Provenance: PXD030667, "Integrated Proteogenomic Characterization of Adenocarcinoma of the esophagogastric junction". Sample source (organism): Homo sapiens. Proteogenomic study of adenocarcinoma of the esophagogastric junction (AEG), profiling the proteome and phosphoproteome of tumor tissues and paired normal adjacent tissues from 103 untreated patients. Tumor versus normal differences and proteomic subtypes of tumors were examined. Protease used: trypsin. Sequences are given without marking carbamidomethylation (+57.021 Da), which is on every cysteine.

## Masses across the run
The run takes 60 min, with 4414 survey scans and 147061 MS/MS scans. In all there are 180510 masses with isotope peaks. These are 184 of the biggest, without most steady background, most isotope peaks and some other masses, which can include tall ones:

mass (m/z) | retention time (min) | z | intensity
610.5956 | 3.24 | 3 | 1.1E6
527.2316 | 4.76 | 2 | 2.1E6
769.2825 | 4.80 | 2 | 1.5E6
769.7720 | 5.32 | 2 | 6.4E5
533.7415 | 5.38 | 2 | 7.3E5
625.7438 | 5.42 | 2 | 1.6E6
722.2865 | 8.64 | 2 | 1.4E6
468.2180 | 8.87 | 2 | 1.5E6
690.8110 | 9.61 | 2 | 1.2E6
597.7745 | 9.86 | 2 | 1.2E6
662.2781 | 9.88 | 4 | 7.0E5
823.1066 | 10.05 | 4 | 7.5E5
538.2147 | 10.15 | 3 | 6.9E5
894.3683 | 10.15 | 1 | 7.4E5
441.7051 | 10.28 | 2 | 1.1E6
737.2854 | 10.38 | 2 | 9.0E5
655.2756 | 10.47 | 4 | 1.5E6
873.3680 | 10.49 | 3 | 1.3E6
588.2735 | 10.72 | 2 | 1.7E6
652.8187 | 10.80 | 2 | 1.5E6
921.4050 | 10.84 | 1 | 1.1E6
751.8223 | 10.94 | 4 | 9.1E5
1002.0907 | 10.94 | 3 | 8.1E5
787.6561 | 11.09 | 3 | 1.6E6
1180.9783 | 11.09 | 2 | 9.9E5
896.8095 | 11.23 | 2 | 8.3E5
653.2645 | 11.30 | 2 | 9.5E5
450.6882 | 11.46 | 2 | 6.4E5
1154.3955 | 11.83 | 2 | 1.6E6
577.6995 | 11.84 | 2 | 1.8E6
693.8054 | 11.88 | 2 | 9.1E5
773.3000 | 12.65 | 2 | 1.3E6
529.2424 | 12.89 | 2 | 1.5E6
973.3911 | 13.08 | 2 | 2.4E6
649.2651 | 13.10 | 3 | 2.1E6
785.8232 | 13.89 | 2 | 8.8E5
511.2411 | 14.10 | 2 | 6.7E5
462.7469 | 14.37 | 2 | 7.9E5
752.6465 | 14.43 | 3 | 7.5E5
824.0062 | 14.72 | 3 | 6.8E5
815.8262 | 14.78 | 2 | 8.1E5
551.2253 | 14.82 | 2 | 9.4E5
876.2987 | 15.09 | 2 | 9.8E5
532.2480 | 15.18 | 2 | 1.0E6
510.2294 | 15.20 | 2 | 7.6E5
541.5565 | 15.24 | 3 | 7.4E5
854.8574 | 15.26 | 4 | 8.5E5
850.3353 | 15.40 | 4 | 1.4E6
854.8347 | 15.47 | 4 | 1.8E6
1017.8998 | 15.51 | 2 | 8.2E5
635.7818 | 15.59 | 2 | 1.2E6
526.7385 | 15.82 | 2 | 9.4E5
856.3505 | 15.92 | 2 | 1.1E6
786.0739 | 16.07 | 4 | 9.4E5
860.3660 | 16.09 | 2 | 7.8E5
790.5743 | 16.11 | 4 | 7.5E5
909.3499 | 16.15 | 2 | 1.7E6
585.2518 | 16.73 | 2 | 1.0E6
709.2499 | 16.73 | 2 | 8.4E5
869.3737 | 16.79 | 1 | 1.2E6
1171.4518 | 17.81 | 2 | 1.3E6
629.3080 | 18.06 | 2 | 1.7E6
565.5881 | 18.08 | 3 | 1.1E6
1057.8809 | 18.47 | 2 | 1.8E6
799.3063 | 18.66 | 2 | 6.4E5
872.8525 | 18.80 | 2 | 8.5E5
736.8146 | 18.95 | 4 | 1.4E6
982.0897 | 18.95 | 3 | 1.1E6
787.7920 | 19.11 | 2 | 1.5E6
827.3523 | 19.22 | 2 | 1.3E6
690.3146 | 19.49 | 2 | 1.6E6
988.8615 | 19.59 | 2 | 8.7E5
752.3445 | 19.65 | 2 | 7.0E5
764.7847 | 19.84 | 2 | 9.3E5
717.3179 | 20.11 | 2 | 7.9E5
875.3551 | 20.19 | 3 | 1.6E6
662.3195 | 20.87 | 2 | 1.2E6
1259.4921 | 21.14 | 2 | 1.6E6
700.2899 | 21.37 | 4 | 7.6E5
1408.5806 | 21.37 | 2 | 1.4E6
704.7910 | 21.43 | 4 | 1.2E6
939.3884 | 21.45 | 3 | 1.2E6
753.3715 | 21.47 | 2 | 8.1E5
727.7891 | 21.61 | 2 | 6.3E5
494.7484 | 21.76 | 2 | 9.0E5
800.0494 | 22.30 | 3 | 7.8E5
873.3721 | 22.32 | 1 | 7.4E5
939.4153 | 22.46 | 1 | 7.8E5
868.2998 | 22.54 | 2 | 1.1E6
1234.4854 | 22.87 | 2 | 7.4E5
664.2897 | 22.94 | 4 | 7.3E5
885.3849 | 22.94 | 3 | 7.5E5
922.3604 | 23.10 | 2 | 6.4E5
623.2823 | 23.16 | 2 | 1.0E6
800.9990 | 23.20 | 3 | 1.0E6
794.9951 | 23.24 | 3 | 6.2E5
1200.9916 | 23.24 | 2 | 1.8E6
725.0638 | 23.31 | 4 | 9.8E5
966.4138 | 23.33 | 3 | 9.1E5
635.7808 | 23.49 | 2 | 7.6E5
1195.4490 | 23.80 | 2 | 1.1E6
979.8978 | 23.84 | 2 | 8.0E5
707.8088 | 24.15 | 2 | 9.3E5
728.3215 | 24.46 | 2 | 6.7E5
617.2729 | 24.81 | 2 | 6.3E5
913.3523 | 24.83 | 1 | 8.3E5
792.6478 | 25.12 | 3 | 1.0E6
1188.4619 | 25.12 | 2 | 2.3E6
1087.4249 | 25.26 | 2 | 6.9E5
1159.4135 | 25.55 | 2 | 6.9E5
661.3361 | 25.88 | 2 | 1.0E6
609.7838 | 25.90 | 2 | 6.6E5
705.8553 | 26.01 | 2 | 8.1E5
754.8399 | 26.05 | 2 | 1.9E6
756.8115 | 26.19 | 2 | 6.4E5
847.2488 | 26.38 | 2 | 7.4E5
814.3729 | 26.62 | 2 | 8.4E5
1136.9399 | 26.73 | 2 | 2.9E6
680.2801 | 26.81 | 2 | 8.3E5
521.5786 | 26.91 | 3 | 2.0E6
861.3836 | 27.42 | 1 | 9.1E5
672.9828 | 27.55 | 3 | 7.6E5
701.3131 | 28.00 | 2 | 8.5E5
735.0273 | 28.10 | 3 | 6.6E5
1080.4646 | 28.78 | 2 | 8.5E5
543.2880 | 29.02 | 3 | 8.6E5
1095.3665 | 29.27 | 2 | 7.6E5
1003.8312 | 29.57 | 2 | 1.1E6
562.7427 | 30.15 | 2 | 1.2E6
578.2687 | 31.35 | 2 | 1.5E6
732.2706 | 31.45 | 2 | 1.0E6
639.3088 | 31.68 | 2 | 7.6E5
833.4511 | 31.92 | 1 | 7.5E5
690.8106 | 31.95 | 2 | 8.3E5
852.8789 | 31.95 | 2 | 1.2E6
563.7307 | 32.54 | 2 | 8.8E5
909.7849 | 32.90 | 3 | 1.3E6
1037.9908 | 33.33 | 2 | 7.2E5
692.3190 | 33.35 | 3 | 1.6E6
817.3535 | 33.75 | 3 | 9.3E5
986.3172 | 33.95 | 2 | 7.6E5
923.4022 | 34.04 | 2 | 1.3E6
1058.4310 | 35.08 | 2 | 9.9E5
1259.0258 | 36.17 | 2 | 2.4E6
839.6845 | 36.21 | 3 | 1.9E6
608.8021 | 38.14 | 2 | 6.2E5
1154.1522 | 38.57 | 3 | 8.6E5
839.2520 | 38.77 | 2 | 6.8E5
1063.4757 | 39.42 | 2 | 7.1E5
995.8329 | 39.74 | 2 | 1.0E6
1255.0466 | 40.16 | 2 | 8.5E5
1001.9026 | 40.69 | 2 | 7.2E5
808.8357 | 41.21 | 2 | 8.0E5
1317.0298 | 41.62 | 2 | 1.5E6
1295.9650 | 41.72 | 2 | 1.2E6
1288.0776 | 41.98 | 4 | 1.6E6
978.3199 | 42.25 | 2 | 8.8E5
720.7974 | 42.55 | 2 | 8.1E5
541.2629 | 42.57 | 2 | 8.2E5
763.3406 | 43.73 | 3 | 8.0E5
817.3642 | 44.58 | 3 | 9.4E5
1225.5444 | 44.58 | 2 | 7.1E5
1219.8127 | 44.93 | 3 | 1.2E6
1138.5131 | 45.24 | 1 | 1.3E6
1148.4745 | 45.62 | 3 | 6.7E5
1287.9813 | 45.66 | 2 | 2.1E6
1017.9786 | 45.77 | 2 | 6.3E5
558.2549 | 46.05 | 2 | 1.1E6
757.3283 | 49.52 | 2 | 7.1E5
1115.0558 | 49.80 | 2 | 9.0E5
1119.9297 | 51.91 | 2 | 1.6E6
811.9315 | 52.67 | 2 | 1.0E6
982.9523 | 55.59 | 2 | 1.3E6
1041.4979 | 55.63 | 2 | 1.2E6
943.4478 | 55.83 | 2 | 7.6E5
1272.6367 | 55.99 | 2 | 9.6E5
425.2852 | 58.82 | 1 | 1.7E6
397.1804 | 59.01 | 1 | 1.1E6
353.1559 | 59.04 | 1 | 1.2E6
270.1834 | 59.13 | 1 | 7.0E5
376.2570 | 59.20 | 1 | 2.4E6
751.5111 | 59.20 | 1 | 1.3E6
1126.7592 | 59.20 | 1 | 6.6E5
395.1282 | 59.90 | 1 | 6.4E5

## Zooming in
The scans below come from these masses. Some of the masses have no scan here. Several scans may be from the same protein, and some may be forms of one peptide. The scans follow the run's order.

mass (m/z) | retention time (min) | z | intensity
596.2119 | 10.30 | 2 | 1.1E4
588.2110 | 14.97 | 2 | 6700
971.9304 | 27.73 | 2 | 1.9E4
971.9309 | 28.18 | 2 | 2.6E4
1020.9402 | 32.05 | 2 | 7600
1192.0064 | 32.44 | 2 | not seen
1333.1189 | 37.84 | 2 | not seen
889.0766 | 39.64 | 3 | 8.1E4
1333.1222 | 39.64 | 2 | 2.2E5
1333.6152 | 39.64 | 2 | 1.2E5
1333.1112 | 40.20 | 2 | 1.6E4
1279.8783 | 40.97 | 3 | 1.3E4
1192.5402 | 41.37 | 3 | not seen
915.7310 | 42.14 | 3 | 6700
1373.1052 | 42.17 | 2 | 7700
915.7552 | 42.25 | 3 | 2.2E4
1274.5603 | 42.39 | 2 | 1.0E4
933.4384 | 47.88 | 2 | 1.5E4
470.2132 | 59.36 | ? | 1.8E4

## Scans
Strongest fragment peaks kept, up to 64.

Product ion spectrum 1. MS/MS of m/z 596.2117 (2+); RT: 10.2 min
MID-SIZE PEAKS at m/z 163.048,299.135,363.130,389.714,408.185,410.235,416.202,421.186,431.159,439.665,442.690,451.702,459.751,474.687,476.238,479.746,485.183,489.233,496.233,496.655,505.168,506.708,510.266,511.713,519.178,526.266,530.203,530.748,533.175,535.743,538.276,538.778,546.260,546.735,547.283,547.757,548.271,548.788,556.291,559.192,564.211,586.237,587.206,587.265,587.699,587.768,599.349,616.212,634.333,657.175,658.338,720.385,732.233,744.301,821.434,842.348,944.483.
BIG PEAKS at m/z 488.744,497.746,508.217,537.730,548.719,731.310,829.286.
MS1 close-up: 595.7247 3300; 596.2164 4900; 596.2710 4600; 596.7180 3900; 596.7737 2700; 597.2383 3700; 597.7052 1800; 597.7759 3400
Annotation:
y4 508.22
y6 732.23
y7 829.29
b3 363.13
y4-H3PO4 410.24
y7-H3PO4 731.31
b3-CH4SO 299.14
b6-H3PO4 586.24
p-CH4SO^2 564.21
p-H2O^2 587.21
p-NH3^2 587.70
Top candidate: M[Oxidation]SQPGS[Phospho]PS[Phospho]PK, probability 90%
Protein: Chromodomain-helicase-DNA-binding protein 4 (CHD4, Q14839)

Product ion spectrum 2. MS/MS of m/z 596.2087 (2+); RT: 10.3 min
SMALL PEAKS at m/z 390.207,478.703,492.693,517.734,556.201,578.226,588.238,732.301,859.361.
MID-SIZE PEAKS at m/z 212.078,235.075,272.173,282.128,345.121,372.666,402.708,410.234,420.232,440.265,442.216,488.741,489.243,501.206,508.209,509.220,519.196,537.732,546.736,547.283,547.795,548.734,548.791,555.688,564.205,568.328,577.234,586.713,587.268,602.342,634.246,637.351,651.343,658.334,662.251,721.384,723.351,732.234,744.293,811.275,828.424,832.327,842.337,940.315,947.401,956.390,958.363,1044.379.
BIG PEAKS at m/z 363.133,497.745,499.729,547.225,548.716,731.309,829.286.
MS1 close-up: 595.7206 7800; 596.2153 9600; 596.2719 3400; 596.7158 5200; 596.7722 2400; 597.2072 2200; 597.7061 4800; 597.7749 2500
The same precursor as scan 1 and at about the same time. The peaks in common include scan 1's b3, y4, y6 and y7.
Annotation:
y4 508.21
y6 732.23
y7 829.29
y9 1044.38
b2 235.08
b3 363.13
y4-H3PO4 410.23
y5-H3PO4 577.23
y7-H3PO4 731.31
y7-H2O 811.28
y8-H3PO4 859.36
y8-NH3 940.32
b3-H2O 345.12
p-H3PO4^2 547.23
Top candidate: M[Oxidation]SQPGS[Phospho]PS[Phospho]PK, probability 99%
Protein: Chromodomain-helicase-DNA-binding protein 4 (CHD4, Q14839)

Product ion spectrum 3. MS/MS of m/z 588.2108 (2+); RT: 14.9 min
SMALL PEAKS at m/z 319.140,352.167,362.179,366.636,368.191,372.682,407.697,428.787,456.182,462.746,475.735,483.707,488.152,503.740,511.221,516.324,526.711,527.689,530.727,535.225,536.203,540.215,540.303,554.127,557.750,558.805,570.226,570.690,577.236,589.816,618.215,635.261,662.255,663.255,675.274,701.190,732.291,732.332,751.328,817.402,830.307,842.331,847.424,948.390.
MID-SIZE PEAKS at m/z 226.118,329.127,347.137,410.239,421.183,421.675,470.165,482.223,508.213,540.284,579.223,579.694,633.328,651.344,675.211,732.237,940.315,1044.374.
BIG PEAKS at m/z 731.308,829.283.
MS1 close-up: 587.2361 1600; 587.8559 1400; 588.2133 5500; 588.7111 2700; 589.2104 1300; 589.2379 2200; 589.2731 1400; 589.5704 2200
Compared with scan 2, this peptide measures about 16.00 Da lighter. Recurring here: that scan's y4, y6, y7 and y9. Moved by the same mass: that scan's b3 to 347.14.
Annotation:
y4 508.21
y5 675.21
y6 732.24
y7 829.28
y9 1044.37
b3 347.14
y4-H3PO4 410.24
y5-H3PO4 577.24
y7-H3PO4 731.31
y8-NH3 940.32
y8-H2O^2 470.17
b3-H2O 329.13
b6-H3PO4 570.23
a3 319.14
p-NH3^2 579.69
int QP 226.12
Top candidate: MSQPGS[Phospho]PS[Phospho]PK, probability 99%
Protein: Chromodomain-helicase-DNA-binding protein 4 (CHD4, Q14839)

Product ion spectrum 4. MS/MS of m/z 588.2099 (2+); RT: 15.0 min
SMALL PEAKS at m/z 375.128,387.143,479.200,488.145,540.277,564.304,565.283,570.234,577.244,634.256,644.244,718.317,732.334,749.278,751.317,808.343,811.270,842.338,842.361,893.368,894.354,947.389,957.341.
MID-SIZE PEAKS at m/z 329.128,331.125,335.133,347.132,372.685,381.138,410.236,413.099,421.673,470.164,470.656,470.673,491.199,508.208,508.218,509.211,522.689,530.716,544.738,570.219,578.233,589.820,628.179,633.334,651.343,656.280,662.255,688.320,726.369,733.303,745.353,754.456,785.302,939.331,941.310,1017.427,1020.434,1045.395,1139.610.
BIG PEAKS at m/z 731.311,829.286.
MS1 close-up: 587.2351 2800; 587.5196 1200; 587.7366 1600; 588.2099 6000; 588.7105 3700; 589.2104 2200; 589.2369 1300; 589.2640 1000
Same precursor as scan 3 and at about the same time. Shared peaks include scan 3's b3, y4 and y7.
Annotation:
y4 508.22
y7 829.29
y8 957.34
y9^2 522.69
b3 347.13
y4-H3PO4 410.24
y5-H3PO4 577.24
y6-H3PO4 634.26
y7-H3PO4 731.31
y7-H2O 811.27
y8-H2O 939.33
y8-H2O^2 470.16
y8-NH3^2 470.66
b3-H2O 329.13
b6-H3PO4 570.23
Top candidate: MSQPGS[Phospho]PS[Phospho]PK, probability 99%
Protein: Chromodomain-helicase-DNA-binding protein 4 (CHD4, Q14839)

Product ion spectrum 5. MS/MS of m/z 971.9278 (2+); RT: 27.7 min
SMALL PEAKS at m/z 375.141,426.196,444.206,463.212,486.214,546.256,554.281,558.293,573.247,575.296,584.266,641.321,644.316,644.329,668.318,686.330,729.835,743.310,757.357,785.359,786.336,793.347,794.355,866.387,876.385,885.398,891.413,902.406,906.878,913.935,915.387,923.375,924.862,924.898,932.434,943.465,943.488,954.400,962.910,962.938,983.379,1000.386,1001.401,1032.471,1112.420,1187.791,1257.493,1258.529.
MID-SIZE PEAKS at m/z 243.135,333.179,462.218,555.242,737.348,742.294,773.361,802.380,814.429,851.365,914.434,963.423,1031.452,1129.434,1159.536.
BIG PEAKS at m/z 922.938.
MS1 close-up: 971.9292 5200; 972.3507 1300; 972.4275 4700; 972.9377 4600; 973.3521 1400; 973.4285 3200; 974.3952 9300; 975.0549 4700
Annotation:
y3 333.18
y4 462.22
y5 575.30
y6 742.29
y8 1000.39
y9 1129.43
y10 1257.49
y13^2 786.34
y15^2 915.39
b2 243.14
b4 486.21
b5 573.25
b6 686.33
b7 814.43
b8 943.47
y4-H2O 444.21
y6-H3PO4 644.33
y7-H3PO4 773.36
y8-H3PO4 902.41
y8-NH3 983.38
y9-H3PO4 1031.45
y9-NH3 1112.42
y10-H3PO4 1159.54
y13-H3PO4^2 737.35
y15-H3PO4^2 866.39
y15-NH3^2 906.88
b5-H2O 555.24
b6-H2O 668.32
b14-H3PO4^2 785.36
p-H3PO4^2 922.94
p-H2O^2 962.94
p-NH3^2 963.42
Top candidate: IEENSLKEEES[Phospho]IEGEK, probability 99%
Protein: Chromodomain-helicase-DNA-binding protein 4 (CHD4, Q14839)

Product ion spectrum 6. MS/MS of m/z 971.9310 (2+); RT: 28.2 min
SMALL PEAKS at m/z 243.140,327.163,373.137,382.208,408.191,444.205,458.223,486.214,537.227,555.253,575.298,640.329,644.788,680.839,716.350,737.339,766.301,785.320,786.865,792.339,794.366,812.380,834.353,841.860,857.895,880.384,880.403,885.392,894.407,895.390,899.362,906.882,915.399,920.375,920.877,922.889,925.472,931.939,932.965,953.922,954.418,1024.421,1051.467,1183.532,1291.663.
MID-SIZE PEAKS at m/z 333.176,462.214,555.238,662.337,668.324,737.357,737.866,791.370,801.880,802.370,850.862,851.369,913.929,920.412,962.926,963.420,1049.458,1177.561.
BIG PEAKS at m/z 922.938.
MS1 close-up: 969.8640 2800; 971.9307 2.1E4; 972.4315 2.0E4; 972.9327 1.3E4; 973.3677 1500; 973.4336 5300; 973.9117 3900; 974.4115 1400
Same precursor as scan 5 and at about the same time. A modification may sit on another residue here, which would move the fragments between the two sites. Shared peaks include scan 5's b4, y3, y4, y5 and y15^2.
Annotation:
y3 333.18
y4 462.21
y5 575.30
y6 662.34
y7 791.37
y8 920.41
y9 1049.46
y10 1177.56
y14^2 850.86
y15^2 915.40
b4 486.21
b6 766.30
b7 894.41
b14^2 834.35
y4-H2O 444.21
y13-H3PO4^2 737.36
y14-H3PO4^2 801.88
y14-H2O^2 841.86
y15-NH3^2 906.88
b5-H3PO4 555.24
b6-H3PO4 668.32
b8-H3PO4 925.47
b10-H3PO4 1183.53
a4 458.22
p-H3PO4^2 922.94
p-H2O^2 962.93
p-NH3^2 963.42
int EEN 373.14
y14^2 isotope 851.37
Top candidate: IEENS[Phospho]LKEEESIEGEK, probability 99%
Protein: Chromodomain-helicase-DNA-binding protein 4 (CHD4, Q14839)

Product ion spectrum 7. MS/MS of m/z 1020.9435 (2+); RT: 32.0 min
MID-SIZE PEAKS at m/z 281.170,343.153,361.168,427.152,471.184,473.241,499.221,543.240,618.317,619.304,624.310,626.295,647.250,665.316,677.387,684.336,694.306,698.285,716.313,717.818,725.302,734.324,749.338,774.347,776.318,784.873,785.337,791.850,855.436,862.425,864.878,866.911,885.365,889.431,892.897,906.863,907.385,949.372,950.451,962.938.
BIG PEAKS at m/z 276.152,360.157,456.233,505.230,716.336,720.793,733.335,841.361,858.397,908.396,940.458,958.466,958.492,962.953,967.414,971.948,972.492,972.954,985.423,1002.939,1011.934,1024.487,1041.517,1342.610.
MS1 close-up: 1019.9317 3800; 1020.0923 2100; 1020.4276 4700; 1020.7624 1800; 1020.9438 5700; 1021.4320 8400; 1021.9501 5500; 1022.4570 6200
Annotation:
y2 276.15
y4 505.23
y5 618.32
y6 733.34
y8 958.49
y12^2 720.79
y14^2 841.36
b3 360.16
b4 473.24
b6 716.34
y6-NH3 716.31
y8-H2O 940.46
y9-H3PO4 1041.52
y12-H3PO4 1342.61
y13-NH3^2 776.32
b8-NH3 885.37
b9-H3PO4 985.42
p-H3PO4^2 971.95
p-H2O^2 1011.93
Top candidate: EVMLQN[Deamidated]GET[Phospho]PKDLNDEK, probability 90%
Protein: Chromodomain-helicase-DNA-binding protein 4 (CHD4, Q14839)

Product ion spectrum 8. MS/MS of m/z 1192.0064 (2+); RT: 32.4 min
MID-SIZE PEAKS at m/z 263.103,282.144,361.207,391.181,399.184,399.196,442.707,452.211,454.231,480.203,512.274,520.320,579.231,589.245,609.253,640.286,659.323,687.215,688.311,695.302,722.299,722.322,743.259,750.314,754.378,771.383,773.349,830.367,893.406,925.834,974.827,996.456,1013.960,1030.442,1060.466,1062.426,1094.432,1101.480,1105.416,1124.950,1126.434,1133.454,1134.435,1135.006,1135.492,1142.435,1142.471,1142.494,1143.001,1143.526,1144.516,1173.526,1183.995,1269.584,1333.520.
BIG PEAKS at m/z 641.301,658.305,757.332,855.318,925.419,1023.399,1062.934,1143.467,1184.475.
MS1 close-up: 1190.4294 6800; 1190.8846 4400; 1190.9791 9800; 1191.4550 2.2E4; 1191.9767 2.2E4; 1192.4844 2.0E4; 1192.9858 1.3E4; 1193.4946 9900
Annotation:
y3 391.18
y5 687.22
y7 855.32
y9 1023.40
y10 1094.43
y19^2 1062.43
b7 658.31
b8 771.38
b10 1060.47
y5-H3PO4 589.25
y7-H3PO4 757.33
y9-H3PO4 925.42
y10-H3PO4 996.46
b7-H2O 640.29
p-H3PO4^2 1143.00
int TAPE 399.18
y19^2 isotope 1062.93
Top candidate: STAPETAIECTQAPAPAS[Phospho]EDEK, probability 90%
Protein: Chromodomain-helicase-DNA-binding protein 4 (CHD4, Q14839)

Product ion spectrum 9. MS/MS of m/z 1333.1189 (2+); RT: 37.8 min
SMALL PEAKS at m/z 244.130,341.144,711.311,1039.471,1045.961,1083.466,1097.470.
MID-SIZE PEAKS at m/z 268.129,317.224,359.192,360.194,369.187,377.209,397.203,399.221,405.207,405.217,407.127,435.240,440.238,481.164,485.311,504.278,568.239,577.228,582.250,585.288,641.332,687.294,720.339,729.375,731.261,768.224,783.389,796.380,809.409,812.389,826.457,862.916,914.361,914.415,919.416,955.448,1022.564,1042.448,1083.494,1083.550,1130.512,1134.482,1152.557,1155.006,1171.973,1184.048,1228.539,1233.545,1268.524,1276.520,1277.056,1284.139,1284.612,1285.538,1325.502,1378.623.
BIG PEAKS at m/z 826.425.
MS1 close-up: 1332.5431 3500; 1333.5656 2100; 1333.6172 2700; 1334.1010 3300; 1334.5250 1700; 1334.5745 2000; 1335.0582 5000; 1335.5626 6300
Annotation:
y3 317.22
y7 729.38
y8 826.43
y10 1022.56
b4 397.20
b6 585.29
b10 955.45
b11 1083.49
y8-NH3 809.41
p-H3PO4^2 1284.14
Top candidate: TPTPSTPGDTQPNT[Phospho]PAPVPPAEDGIK, probability 90%
Protein: Chromodomain-helicase-DNA-binding protein 4 (CHD4, Q14839)

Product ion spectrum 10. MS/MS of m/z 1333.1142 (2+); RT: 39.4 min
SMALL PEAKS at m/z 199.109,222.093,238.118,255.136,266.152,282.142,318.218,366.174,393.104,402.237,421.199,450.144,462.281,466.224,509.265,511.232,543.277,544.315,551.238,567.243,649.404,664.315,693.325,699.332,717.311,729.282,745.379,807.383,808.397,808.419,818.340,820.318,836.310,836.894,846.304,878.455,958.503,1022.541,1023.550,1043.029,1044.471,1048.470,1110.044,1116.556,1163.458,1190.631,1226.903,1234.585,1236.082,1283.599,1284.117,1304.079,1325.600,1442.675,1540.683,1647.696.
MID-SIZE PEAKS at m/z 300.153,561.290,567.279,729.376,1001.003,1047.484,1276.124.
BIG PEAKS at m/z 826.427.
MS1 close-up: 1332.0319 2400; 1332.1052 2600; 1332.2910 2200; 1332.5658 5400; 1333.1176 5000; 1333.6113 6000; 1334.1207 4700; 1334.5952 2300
Annotation:
y5 561.29
y7 729.38
y8 826.43
y10 1022.54
y12 1190.63
y20^2 1001.00
b2 199.11
b3 300.15
b11 1163.46
y5-H2O 543.28
y8-H2O 808.42
b3-H2O 282.14
b5-H2O 466.22
b6-H3PO4 567.28
p-H3PO4^2 1284.12
int PAP 266.15
int PPAEDG 567.24
Top candidate: TPTPST[Phospho]PGDTQPNTPAPVPPAEDGIK, probability 45%; alternatively TPTPS[Phospho]TPGDTQPNTPAPVPPAEDGIK, probability 35%; alternatively something unlisted, probability 20%
Localization is not certain.
Protein: Chromodomain-helicase-DNA-binding protein 4 (CHD4, Q14839), if the peptide is right

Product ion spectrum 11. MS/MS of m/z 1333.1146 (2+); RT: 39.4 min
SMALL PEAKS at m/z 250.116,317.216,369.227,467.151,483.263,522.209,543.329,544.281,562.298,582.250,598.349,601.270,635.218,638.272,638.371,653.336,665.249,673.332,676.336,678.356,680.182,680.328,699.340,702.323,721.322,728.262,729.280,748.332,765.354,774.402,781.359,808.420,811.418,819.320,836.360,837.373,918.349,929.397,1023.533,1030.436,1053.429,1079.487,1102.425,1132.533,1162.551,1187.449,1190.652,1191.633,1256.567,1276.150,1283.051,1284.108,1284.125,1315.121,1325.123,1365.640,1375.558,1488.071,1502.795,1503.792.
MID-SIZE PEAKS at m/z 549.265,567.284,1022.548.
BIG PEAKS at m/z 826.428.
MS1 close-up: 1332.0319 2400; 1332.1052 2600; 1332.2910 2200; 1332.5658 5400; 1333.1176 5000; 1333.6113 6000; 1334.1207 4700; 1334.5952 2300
Annotation:
y3 317.22
y8 826.43
y10 1022.55
y12 1190.65
y15 1502.80
b6 665.25
b8 819.32
y8-H2O 808.42
b6-H3PO4 567.28
b12-H3PO4 1162.55
p-H3PO4^2 1284.13
y15 isotope 1503.79
Top candidate: T[Phospho]PTPSTPGDTQPNTPAPVPPAEDGIK, probability 35%; alternatively TPTPST[Phospho]PGDTQPNTPAPVPPAEDGIK, probability 20%; alternatively TPT[Phospho]PSTPGDTQPNTPAPVPPAEDGIK, probability 15%; alternatively TPTPS[Phospho]TPGDTQPNTPAPVPPAEDGIK, probability 10%; alternatively something unlisted, probability 20%
Localization is not certain.
Protein: Chromodomain-helicase-DNA-binding protein 4 (CHD4, Q14839)

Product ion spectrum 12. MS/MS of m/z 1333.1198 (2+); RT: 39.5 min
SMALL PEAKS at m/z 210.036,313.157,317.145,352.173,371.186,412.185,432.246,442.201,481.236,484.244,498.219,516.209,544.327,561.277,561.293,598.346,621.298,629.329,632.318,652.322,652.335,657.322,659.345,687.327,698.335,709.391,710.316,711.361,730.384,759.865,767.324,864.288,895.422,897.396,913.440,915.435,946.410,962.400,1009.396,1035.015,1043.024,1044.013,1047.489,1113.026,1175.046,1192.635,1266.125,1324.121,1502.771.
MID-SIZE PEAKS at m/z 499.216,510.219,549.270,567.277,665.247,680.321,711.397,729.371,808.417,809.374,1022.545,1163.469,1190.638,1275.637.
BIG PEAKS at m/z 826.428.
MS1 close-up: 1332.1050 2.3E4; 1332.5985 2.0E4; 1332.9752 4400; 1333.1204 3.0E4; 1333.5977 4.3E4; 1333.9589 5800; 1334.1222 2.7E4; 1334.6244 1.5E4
The same precursor as scan 9, but 2 min later. A modification may sit on another residue here, which would move the fragments between the two sites. Recurring here: that scan's y7, y8 and y10.
Annotation:
y4 432.25
y5 561.29
y6 632.32
y7 729.37
y8 826.43
y10 1022.55
y12 1190.64
y15 1502.77
b5 484.24
b6 665.25
b11 1163.47
y7-H2O 711.36
y8-H2O 808.42
y18-NH3^2 915.44
y23-NH3^2 1175.05
b6-H3PO4 567.28
p-H2O^2 1324.12
int PNTPA 481.24
int PGDTQ 499.22
int PPAED 510.22
Top candidate: TPTPST[Phospho]PGDTQPNTPAPVPPAEDGIK, probability 55%; alternatively T[Phospho]PTPSTPGDTQPNTPAPVPPAEDGIK, probability 15%; alternatively TPT[Phospho]PSTPGDTQPNTPAPVPPAEDGIK, probability 5%; alternatively something unlisted, probability 25%
Localization is not certain.
Protein: Chromodomain-helicase-DNA-binding protein 4 (CHD4, Q14839), if the peptide is right

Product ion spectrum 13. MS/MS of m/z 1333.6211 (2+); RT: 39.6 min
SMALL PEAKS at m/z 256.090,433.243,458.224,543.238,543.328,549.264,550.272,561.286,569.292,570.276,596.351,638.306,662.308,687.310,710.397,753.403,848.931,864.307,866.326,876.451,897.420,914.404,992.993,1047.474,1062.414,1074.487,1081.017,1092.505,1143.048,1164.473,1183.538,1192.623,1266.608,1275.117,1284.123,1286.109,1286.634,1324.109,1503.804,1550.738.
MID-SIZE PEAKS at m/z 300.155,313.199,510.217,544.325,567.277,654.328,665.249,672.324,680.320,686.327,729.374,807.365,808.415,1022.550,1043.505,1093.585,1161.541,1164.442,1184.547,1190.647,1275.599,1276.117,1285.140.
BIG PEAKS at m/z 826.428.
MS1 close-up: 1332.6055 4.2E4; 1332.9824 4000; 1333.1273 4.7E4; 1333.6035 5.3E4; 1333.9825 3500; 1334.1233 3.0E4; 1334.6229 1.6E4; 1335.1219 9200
Annotation:
y5 561.29
y7 729.37
y8 826.43
y10 1022.55
y11 1093.59
y12 1190.65
y13^2 686.33
y23^2 1183.54
b3 300.16
y8-H2O 808.42
y17-H2O^2 897.42
b6-H2O 567.28
p-H3PO4^2 1284.12
p-H2O^2 1324.11
int PPAED 510.22
Top candidate: TPTPSTPGDTQPNT[Phospho]PAPVPPAEDGIK at M+1, probability 35%; alternatively TPTPST[Phospho]PGDTQPNTPAPVPPAEDGIK at M+1, probability 30%; alternatively TPTPS[Phospho]TPGDTQPNTPAPVPPAEDGIK at M+1, probability 15%; alternatively something unlisted, probability 20%
Localization is not certain.
Protein: Chromodomain-helicase-DNA-binding protein 4 (CHD4, Q14839)

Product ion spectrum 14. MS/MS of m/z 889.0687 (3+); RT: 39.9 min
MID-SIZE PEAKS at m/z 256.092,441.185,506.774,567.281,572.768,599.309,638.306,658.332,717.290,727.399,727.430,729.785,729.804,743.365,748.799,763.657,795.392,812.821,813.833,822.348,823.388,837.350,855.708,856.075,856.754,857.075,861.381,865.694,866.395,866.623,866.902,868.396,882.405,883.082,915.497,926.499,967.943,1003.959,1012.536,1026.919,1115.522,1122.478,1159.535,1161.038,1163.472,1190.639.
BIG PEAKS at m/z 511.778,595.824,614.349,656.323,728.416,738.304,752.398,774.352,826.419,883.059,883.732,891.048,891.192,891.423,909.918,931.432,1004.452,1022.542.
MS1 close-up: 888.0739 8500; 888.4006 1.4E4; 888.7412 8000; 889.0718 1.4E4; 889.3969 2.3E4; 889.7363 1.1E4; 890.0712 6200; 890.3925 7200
Annotation:
y8 826.42
y10 1022.54
y10^2 511.78
y12 1190.64
y12^2 595.82
b11 1163.47
b6-H3PO4 567.28
p-H2O^3 883.08
Top candidate: T[Phospho]PTPSTPGDTQPNTPAPVPPAEDGIK, probability 15%; alternatively TPTPST[Phospho]PGDTQPNTPAPVPPAEDGIK, probability 15%; alternatively TPTPS[Phospho]TPGDTQPNTPAPVPPAEDGIK, probability 10%; alternatively TPT[Phospho]PSTPGDTQPNTPAPVPPAEDGIK, probability 10%; alternatively something unlisted, probability 50%
Localization is not certain.
Protein: Chromodomain-helicase-DNA-binding protein 4 (CHD4, Q14839), if the peptide is right

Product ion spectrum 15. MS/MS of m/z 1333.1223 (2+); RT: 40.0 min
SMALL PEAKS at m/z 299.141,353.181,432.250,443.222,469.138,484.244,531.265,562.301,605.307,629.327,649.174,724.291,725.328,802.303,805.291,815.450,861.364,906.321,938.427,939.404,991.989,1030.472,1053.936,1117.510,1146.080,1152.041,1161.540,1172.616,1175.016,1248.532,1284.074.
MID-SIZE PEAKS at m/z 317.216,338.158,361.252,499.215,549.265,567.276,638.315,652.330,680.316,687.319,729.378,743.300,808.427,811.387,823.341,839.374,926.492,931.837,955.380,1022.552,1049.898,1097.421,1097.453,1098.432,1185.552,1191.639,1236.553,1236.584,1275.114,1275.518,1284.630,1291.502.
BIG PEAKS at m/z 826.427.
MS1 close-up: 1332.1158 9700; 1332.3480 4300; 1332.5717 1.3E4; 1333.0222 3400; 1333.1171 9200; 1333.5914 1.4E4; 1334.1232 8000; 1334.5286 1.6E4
The same precursor as scan 9, but 2 min later. The peaks in common include that scan's y3, y7, y8 and y10.
Annotation:
y3 317.22
y4 432.25
y7 729.38
y8 826.43
y10 1022.55
b5 484.24
y8-H2O 808.43
y12-H2O 1172.62
y20-H3PO4^2 991.99
y23-NH3^2 1175.02
b6-H2O 567.28
int PGDTQ 499.22
Top candidate: TPTPSTPGDTQPNT[Phospho]PAPVPPAEDGIK, probability 65%; alternatively TPTPSTPGDT[Phospho]QPNTPAPVPPAEDGIK, probability 10%; alternatively T[Phospho]PTPSTPGDTQPNTPAPVPPAEDGIK, probability 5%; alternatively TPTPST[Phospho]PGDTQPNTPAPVPPAEDGIK, probability 5%; alternatively something unlisted, probability 15%
Localization is not certain.
Protein: Chromodomain-helicase-DNA-binding protein 4 (CHD4, Q14839)

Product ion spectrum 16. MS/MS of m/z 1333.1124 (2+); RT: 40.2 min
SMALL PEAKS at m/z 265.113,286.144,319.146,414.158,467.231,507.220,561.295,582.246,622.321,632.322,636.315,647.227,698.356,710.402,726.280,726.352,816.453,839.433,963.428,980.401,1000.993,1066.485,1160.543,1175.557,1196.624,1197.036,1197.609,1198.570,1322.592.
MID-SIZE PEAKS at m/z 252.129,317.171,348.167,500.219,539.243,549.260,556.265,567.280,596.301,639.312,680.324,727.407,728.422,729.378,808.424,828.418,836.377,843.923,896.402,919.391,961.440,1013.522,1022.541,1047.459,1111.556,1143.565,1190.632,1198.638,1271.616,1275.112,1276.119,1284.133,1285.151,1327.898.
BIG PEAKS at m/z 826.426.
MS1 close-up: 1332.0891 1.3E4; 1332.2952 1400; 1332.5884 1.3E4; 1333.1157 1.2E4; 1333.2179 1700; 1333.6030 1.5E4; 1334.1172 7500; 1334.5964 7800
The same precursor as scan 9, but 2 min later. A modification may sit on another residue here, which would move the fragments between the two sites. Recurring here: scan 9's y7, y8 and y10.
Annotation:
y5 561.30
y6 632.32
y7 729.38
y8 826.43
y10 1022.54
y12 1190.63
y20^2 1000.99
y23^2 1143.57
y8-H2O 808.42
b6-H3PO4 567.28
b9-H3PO4 836.38
p-H3PO4^2 1284.13
Top candidate: T[Phospho]PTPSTPGDTQPNTPAPVPPAEDGIK, probability 75%; alternatively TPT[Phospho]PSTPGDTQPNTPAPVPPAEDGIK, probability 10%; alternatively something unlisted, probability 15%
Localization is not certain.
Protein: Chromodomain-helicase-DNA-binding protein 4 (CHD4, Q14839), if the peptide is right

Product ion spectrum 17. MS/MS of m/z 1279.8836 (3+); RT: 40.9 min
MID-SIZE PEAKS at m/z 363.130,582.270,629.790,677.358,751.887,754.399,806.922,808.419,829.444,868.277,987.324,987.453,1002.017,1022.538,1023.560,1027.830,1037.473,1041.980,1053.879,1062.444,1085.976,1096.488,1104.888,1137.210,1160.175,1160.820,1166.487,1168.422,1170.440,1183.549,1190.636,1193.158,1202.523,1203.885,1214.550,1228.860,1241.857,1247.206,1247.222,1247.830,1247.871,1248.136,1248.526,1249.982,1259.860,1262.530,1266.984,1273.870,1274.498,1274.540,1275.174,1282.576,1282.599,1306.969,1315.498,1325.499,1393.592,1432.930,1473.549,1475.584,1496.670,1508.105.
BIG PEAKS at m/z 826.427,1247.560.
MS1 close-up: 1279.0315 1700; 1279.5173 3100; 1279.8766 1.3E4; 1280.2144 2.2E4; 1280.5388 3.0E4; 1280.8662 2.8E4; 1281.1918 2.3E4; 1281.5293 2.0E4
Annotation: none
Top candidate: no peptide assigned

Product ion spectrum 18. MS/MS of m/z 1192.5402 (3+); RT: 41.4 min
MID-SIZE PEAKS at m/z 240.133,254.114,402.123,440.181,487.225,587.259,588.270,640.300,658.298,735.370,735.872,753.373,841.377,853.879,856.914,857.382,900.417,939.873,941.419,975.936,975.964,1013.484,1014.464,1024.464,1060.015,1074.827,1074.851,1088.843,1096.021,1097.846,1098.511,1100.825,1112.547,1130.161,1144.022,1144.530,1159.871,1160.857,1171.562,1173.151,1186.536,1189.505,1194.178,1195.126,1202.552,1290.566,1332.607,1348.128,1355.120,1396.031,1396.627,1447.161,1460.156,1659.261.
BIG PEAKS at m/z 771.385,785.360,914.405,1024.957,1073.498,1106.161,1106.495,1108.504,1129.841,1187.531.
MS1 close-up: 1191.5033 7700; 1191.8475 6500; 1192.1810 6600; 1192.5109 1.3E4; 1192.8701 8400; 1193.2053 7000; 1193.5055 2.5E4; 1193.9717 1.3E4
Annotation:
y7 785.36
y8 914.41
y9 1013.48
y10 1112.55
y15^2 856.91
y17^2 975.94
y18^2 1024.46
y20^2 1108.50
y21^2 1144.02
y30^3 1106.16
y31^3 1129.84
b6 587.26
b7 658.30
b8 771.39
b9 900.42
b7-H2O 640.30
b8-H2O 753.37
p-H3PO4^3 1159.87
p-H2O^3 1186.54
int APA 240.13
y30^3 isotope 1106.50
y21^2 isotope 1144.53
Top candidate: STAPETAIECTQAPAPAS[Phospho]EDEKVVVEPPEGEEK, probability 90%
Protein: Chromodomain-helicase-DNA-binding protein 4 (CHD4, Q14839)

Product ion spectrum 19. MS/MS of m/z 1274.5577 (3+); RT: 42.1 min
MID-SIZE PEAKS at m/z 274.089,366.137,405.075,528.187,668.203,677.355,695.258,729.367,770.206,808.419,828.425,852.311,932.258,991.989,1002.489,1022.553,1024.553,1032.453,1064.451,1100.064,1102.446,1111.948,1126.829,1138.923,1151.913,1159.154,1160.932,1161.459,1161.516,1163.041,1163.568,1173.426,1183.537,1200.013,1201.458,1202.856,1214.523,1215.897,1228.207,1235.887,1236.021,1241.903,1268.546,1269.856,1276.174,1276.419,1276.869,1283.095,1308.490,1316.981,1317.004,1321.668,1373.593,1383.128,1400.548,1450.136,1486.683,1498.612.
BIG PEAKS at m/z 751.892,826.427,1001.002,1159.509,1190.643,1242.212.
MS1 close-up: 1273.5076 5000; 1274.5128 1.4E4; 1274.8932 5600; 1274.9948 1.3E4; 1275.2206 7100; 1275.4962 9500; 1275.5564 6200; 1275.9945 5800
Annotation:
y7 729.37
y8 826.43
y10 1022.55
y12 1190.64
y15^2 751.89
y20^2 1001.00
y23^2 1183.54
b6 668.20
b8 932.26
b26^2 1400.55
b28^2 1498.61
y8-H2O 808.42
y20-H2O^2 991.99
b21-NH3^2 1151.91
p-H3PO4^3 1241.90
p-H2O^3 1268.55
Top candidate: MSQPGS[Phospho]PS[Phospho]PKTPTPST[Phospho]PGDTQPNTPAPVPPAEDGIK, probability 10%; alternatively MSQPGS[Phospho]PS[Phospho]PKTPT[Phospho]PSTPGDTQPNTPAPVPPAEDGIK, probability 10%; alternatively MSQPGS[Phospho]PS[Phospho]PKT[Phospho]PTPSTPGDTQPNTPAPVPPAEDGIK, probability 5%; alternatively MSQPGS[Phospho]PS[Phospho]PKTPTPS[Phospho]TPGDTQPNTPAPVPPAEDGIK, probability 5%; alternatively something unlisted, probability 70%
Localization is not certain.
Protein: Chromodomain-helicase-DNA-binding protein 4 (CHD4, Q14839), if the peptide is right

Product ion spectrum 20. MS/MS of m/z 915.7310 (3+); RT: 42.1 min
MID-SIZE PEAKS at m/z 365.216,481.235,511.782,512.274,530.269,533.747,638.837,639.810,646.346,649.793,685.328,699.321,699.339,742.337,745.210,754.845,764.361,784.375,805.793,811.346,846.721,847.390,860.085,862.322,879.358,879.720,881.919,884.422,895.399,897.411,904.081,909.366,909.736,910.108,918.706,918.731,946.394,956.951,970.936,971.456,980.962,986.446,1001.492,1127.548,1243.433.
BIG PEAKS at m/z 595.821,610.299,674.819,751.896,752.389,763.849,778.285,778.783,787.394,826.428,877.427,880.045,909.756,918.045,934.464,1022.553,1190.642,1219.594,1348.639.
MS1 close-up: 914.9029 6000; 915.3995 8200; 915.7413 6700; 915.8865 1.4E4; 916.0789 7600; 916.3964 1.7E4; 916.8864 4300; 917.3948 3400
Annotation:
y8 826.43
y10 1022.55
y10^2 511.78
y12 1190.64
y12^2 595.82
y13^2 646.35
y15^2 751.90
b6 745.21
b11 1243.43
p-H2O^3 909.74
int PAPV 365.22
Top candidate: T[Phospho]PT[Phospho]PSTPGDTQPNTPAPVPPAEDGIK, probability 10%; alternatively T[Phospho]PTPST[Phospho]PGDTQPNTPAPVPPAEDGIK, probability 10%; alternatively TPTPS[Phospho]T[Phospho]PGDTQPNTPAPVPPAEDGIK, probability 10%; alternatively TPT[Phospho]PST[Phospho]PGDTQPNTPAPVPPAEDGIK, probability 10%; alternatively something unlisted, probability 60%
Localization is not certain.
Protein: Chromodomain-helicase-DNA-binding protein 4 (CHD4, Q14839), if the peptide is right

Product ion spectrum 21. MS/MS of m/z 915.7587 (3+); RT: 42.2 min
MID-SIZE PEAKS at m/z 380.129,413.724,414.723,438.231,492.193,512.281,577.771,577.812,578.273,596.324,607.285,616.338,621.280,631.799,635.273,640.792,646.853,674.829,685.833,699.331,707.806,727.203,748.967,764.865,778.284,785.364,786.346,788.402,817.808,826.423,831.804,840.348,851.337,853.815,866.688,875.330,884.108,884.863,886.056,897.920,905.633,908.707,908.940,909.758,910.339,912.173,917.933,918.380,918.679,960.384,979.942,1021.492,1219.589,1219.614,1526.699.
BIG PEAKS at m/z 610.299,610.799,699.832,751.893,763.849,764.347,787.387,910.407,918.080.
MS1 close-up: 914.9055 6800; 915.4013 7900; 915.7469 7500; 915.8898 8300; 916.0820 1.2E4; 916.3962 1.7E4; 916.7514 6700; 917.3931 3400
Annotation:
y8 826.42
y8^2 413.72
y15^2 751.89
b3 380.13
b6-H2O 727.20
Top candidate: T[Phospho]PTPST[Phospho]PGDTQPNTPAPVPPAEDGIK, probability 15%; alternatively T[Phospho]PT[Phospho]PSTPGDTQPNTPAPVPPAEDGIK, probability 10%; alternatively TPT[Phospho]PST[Phospho]PGDTQPNTPAPVPPAEDGIK, probability 10%; alternatively T[Phospho]PTPS[Phospho]TPGDTQPNTPAPVPPAEDGIK, probability 10%; alternatively something unlisted, probability 55%
Localization is not certain.
Protein: Chromodomain-helicase-DNA-binding protein 4 (CHD4, Q14839), if the peptide is right

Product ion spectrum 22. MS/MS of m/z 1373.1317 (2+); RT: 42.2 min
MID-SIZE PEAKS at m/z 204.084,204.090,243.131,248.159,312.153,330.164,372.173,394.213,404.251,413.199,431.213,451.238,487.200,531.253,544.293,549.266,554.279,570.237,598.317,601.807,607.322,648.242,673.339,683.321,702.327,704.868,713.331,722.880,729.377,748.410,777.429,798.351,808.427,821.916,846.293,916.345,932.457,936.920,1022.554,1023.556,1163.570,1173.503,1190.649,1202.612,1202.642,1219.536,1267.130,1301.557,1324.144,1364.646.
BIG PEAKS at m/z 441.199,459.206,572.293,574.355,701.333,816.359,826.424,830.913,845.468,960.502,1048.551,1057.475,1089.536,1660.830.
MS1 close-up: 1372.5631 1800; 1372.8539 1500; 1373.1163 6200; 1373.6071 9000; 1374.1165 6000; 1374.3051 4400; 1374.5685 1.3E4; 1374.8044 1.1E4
Annotation:
y7 729.38
y8 826.42
y10 1022.55
y12 1190.65
y8-H2O 808.43
b9-H3PO4 916.35
p-H3PO4^2 1324.14
y10 isotope 1023.56
Top candidate: T[Phospho]PTPST[Phospho]PGDTQPNTPAPVPPAEDGIK, probability 20%; alternatively T[Phospho]PT[Phospho]PSTPGDTQPNTPAPVPPAEDGIK, probability 15%; alternatively T[Phospho]PTPS[Phospho]TPGDTQPNTPAPVPPAEDGIK, probability 10%; alternatively T[Phospho]PTPSTPGDTQPNT[Phospho]PAPVPPAEDGIK, probability 10%; alternatively something unlisted, probability 45%
Localization is not certain.
Protein: Chromodomain-helicase-DNA-binding protein 4 (CHD4, Q14839), if the peptide is right

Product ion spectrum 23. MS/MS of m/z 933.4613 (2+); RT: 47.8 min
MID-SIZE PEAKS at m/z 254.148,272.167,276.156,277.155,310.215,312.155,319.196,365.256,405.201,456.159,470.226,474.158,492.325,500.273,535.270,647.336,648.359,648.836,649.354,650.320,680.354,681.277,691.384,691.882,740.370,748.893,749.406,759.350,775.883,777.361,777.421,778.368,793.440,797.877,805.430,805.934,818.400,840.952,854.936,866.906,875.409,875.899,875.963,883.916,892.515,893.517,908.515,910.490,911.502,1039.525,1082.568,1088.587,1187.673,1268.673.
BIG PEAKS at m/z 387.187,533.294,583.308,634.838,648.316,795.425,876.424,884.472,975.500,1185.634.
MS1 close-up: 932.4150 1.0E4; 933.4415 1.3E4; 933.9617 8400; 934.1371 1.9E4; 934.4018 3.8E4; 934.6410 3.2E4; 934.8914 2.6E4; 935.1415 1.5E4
Annotation:
y2 276.16
y3 405.20
y4 533.29
y5 648.32
y6 777.36
y7 876.42
y8 975.50
y9 1088.59
y10 1185.63
y12^2 740.37
y13^2 797.88
b4 387.19
b5 500.27
b6 681.28
y6-H2O 759.35
y11-H3PO4 1268.67
y11-H3PO4^2 634.84
y12-H3PO4^2 691.38
y13-H3PO4^2 748.89
y14-H3PO4^2 805.43
y15-H3PO4^2 840.95
b3-H2O 254.15
b6-H3PO4 583.31
b7-H3PO4 680.35
b8-H3PO4 793.44
b9-H3PO4 892.52
p-H3PO4^2 884.47
int PIV 310.22
y12-H3PO4^2 isotope 691.88
y14-H3PO4^2 isotope 805.93
b9-H3PO4 isotope 893.52
Top candidate: SAIDLT[Phospho]PIVVEDKEEK, probability 99%
Protein: Chromodomain-helicase-DNA-binding protein 4 (CHD4, Q14839)

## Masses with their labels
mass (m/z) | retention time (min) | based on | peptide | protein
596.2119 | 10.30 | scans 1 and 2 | M[Oxidation]SQPGS[Phospho]PS[Phospho]PK | CHD4
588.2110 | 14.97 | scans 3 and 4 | MSQPGS[Phospho]PS[Phospho]PK | CHD4
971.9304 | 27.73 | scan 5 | IEENSLKEEES[Phospho]IEGEK | CHD4
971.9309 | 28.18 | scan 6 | IEENS[Phospho]LKEEESIEGEK | CHD4
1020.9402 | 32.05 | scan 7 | EVMLQN[Deamidated]GET[Phospho]PKDLNDEK | CHD4
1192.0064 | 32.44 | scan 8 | STAPETAIECTQAPAPAS[Phospho]EDEK | CHD4
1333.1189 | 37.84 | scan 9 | TPTPSTPGDTQPNT[Phospho]PAPVPPAEDGIK | CHD4
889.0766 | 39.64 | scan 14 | T[Phospho]PTPSTPGDTQPNTPAPVPPAEDGIK (only a guess) | CHD4, if the peptide is right
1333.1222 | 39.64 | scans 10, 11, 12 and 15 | TPTPSTPGDTQPNT[Phospho]PAPVPPAEDGIK (site uncertain) | CHD4
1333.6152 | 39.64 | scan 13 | TPTPSTPGDTQPNT[Phospho]PAPVPPAEDGIK at M+1 (site uncertain) | CHD4
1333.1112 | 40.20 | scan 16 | T[Phospho]PTPSTPGDTQPNTPAPVPPAEDGIK (uncertain) | CHD4, if the peptide is right
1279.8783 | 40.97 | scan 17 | not assigned | -
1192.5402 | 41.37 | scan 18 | STAPETAIECTQAPAPAS[Phospho]EDEKVVVEPPEGEEK | CHD4
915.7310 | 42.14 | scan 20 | T[Phospho]PT[Phospho]PSTPGDTQPNTPAPVPPAEDGIK (only a guess) | CHD4, if the peptide is right
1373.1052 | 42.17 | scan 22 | T[Phospho]PTPST[Phospho]PGDTQPNTPAPVPPAEDGIK (only a guess) | CHD4, if the peptide is right
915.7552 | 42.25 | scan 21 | T[Phospho]PTPST[Phospho]PGDTQPNTPAPVPPAEDGIK (only a guess) | CHD4, if the peptide is right
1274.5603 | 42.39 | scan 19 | MSQPGS[Phospho]PS[Phospho]PKTPTPST[Phospho]PGDTQPNTPAPVPPAEDGIK (only a guess) | CHD4, if the peptide is right
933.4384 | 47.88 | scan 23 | SAIDLT[Phospho]PIVVEDKEEK | CHD4
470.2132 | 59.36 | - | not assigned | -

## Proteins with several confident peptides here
- Scans 1, 2, 3, 4, 5, 6, 7, 8, 9, 11, 13, 15, 18 and 23: 7 peptides of Chromodomain-helicase-DNA-binding protein 4 (CHD4, Q14839). These scans cover residues 1530-1581, 1585-1617, 1648-1663 and 1671-1687 of its 1912 residues. Scans 10, 12, 14, 16, 19, 20, 21 and 22 may belong here too.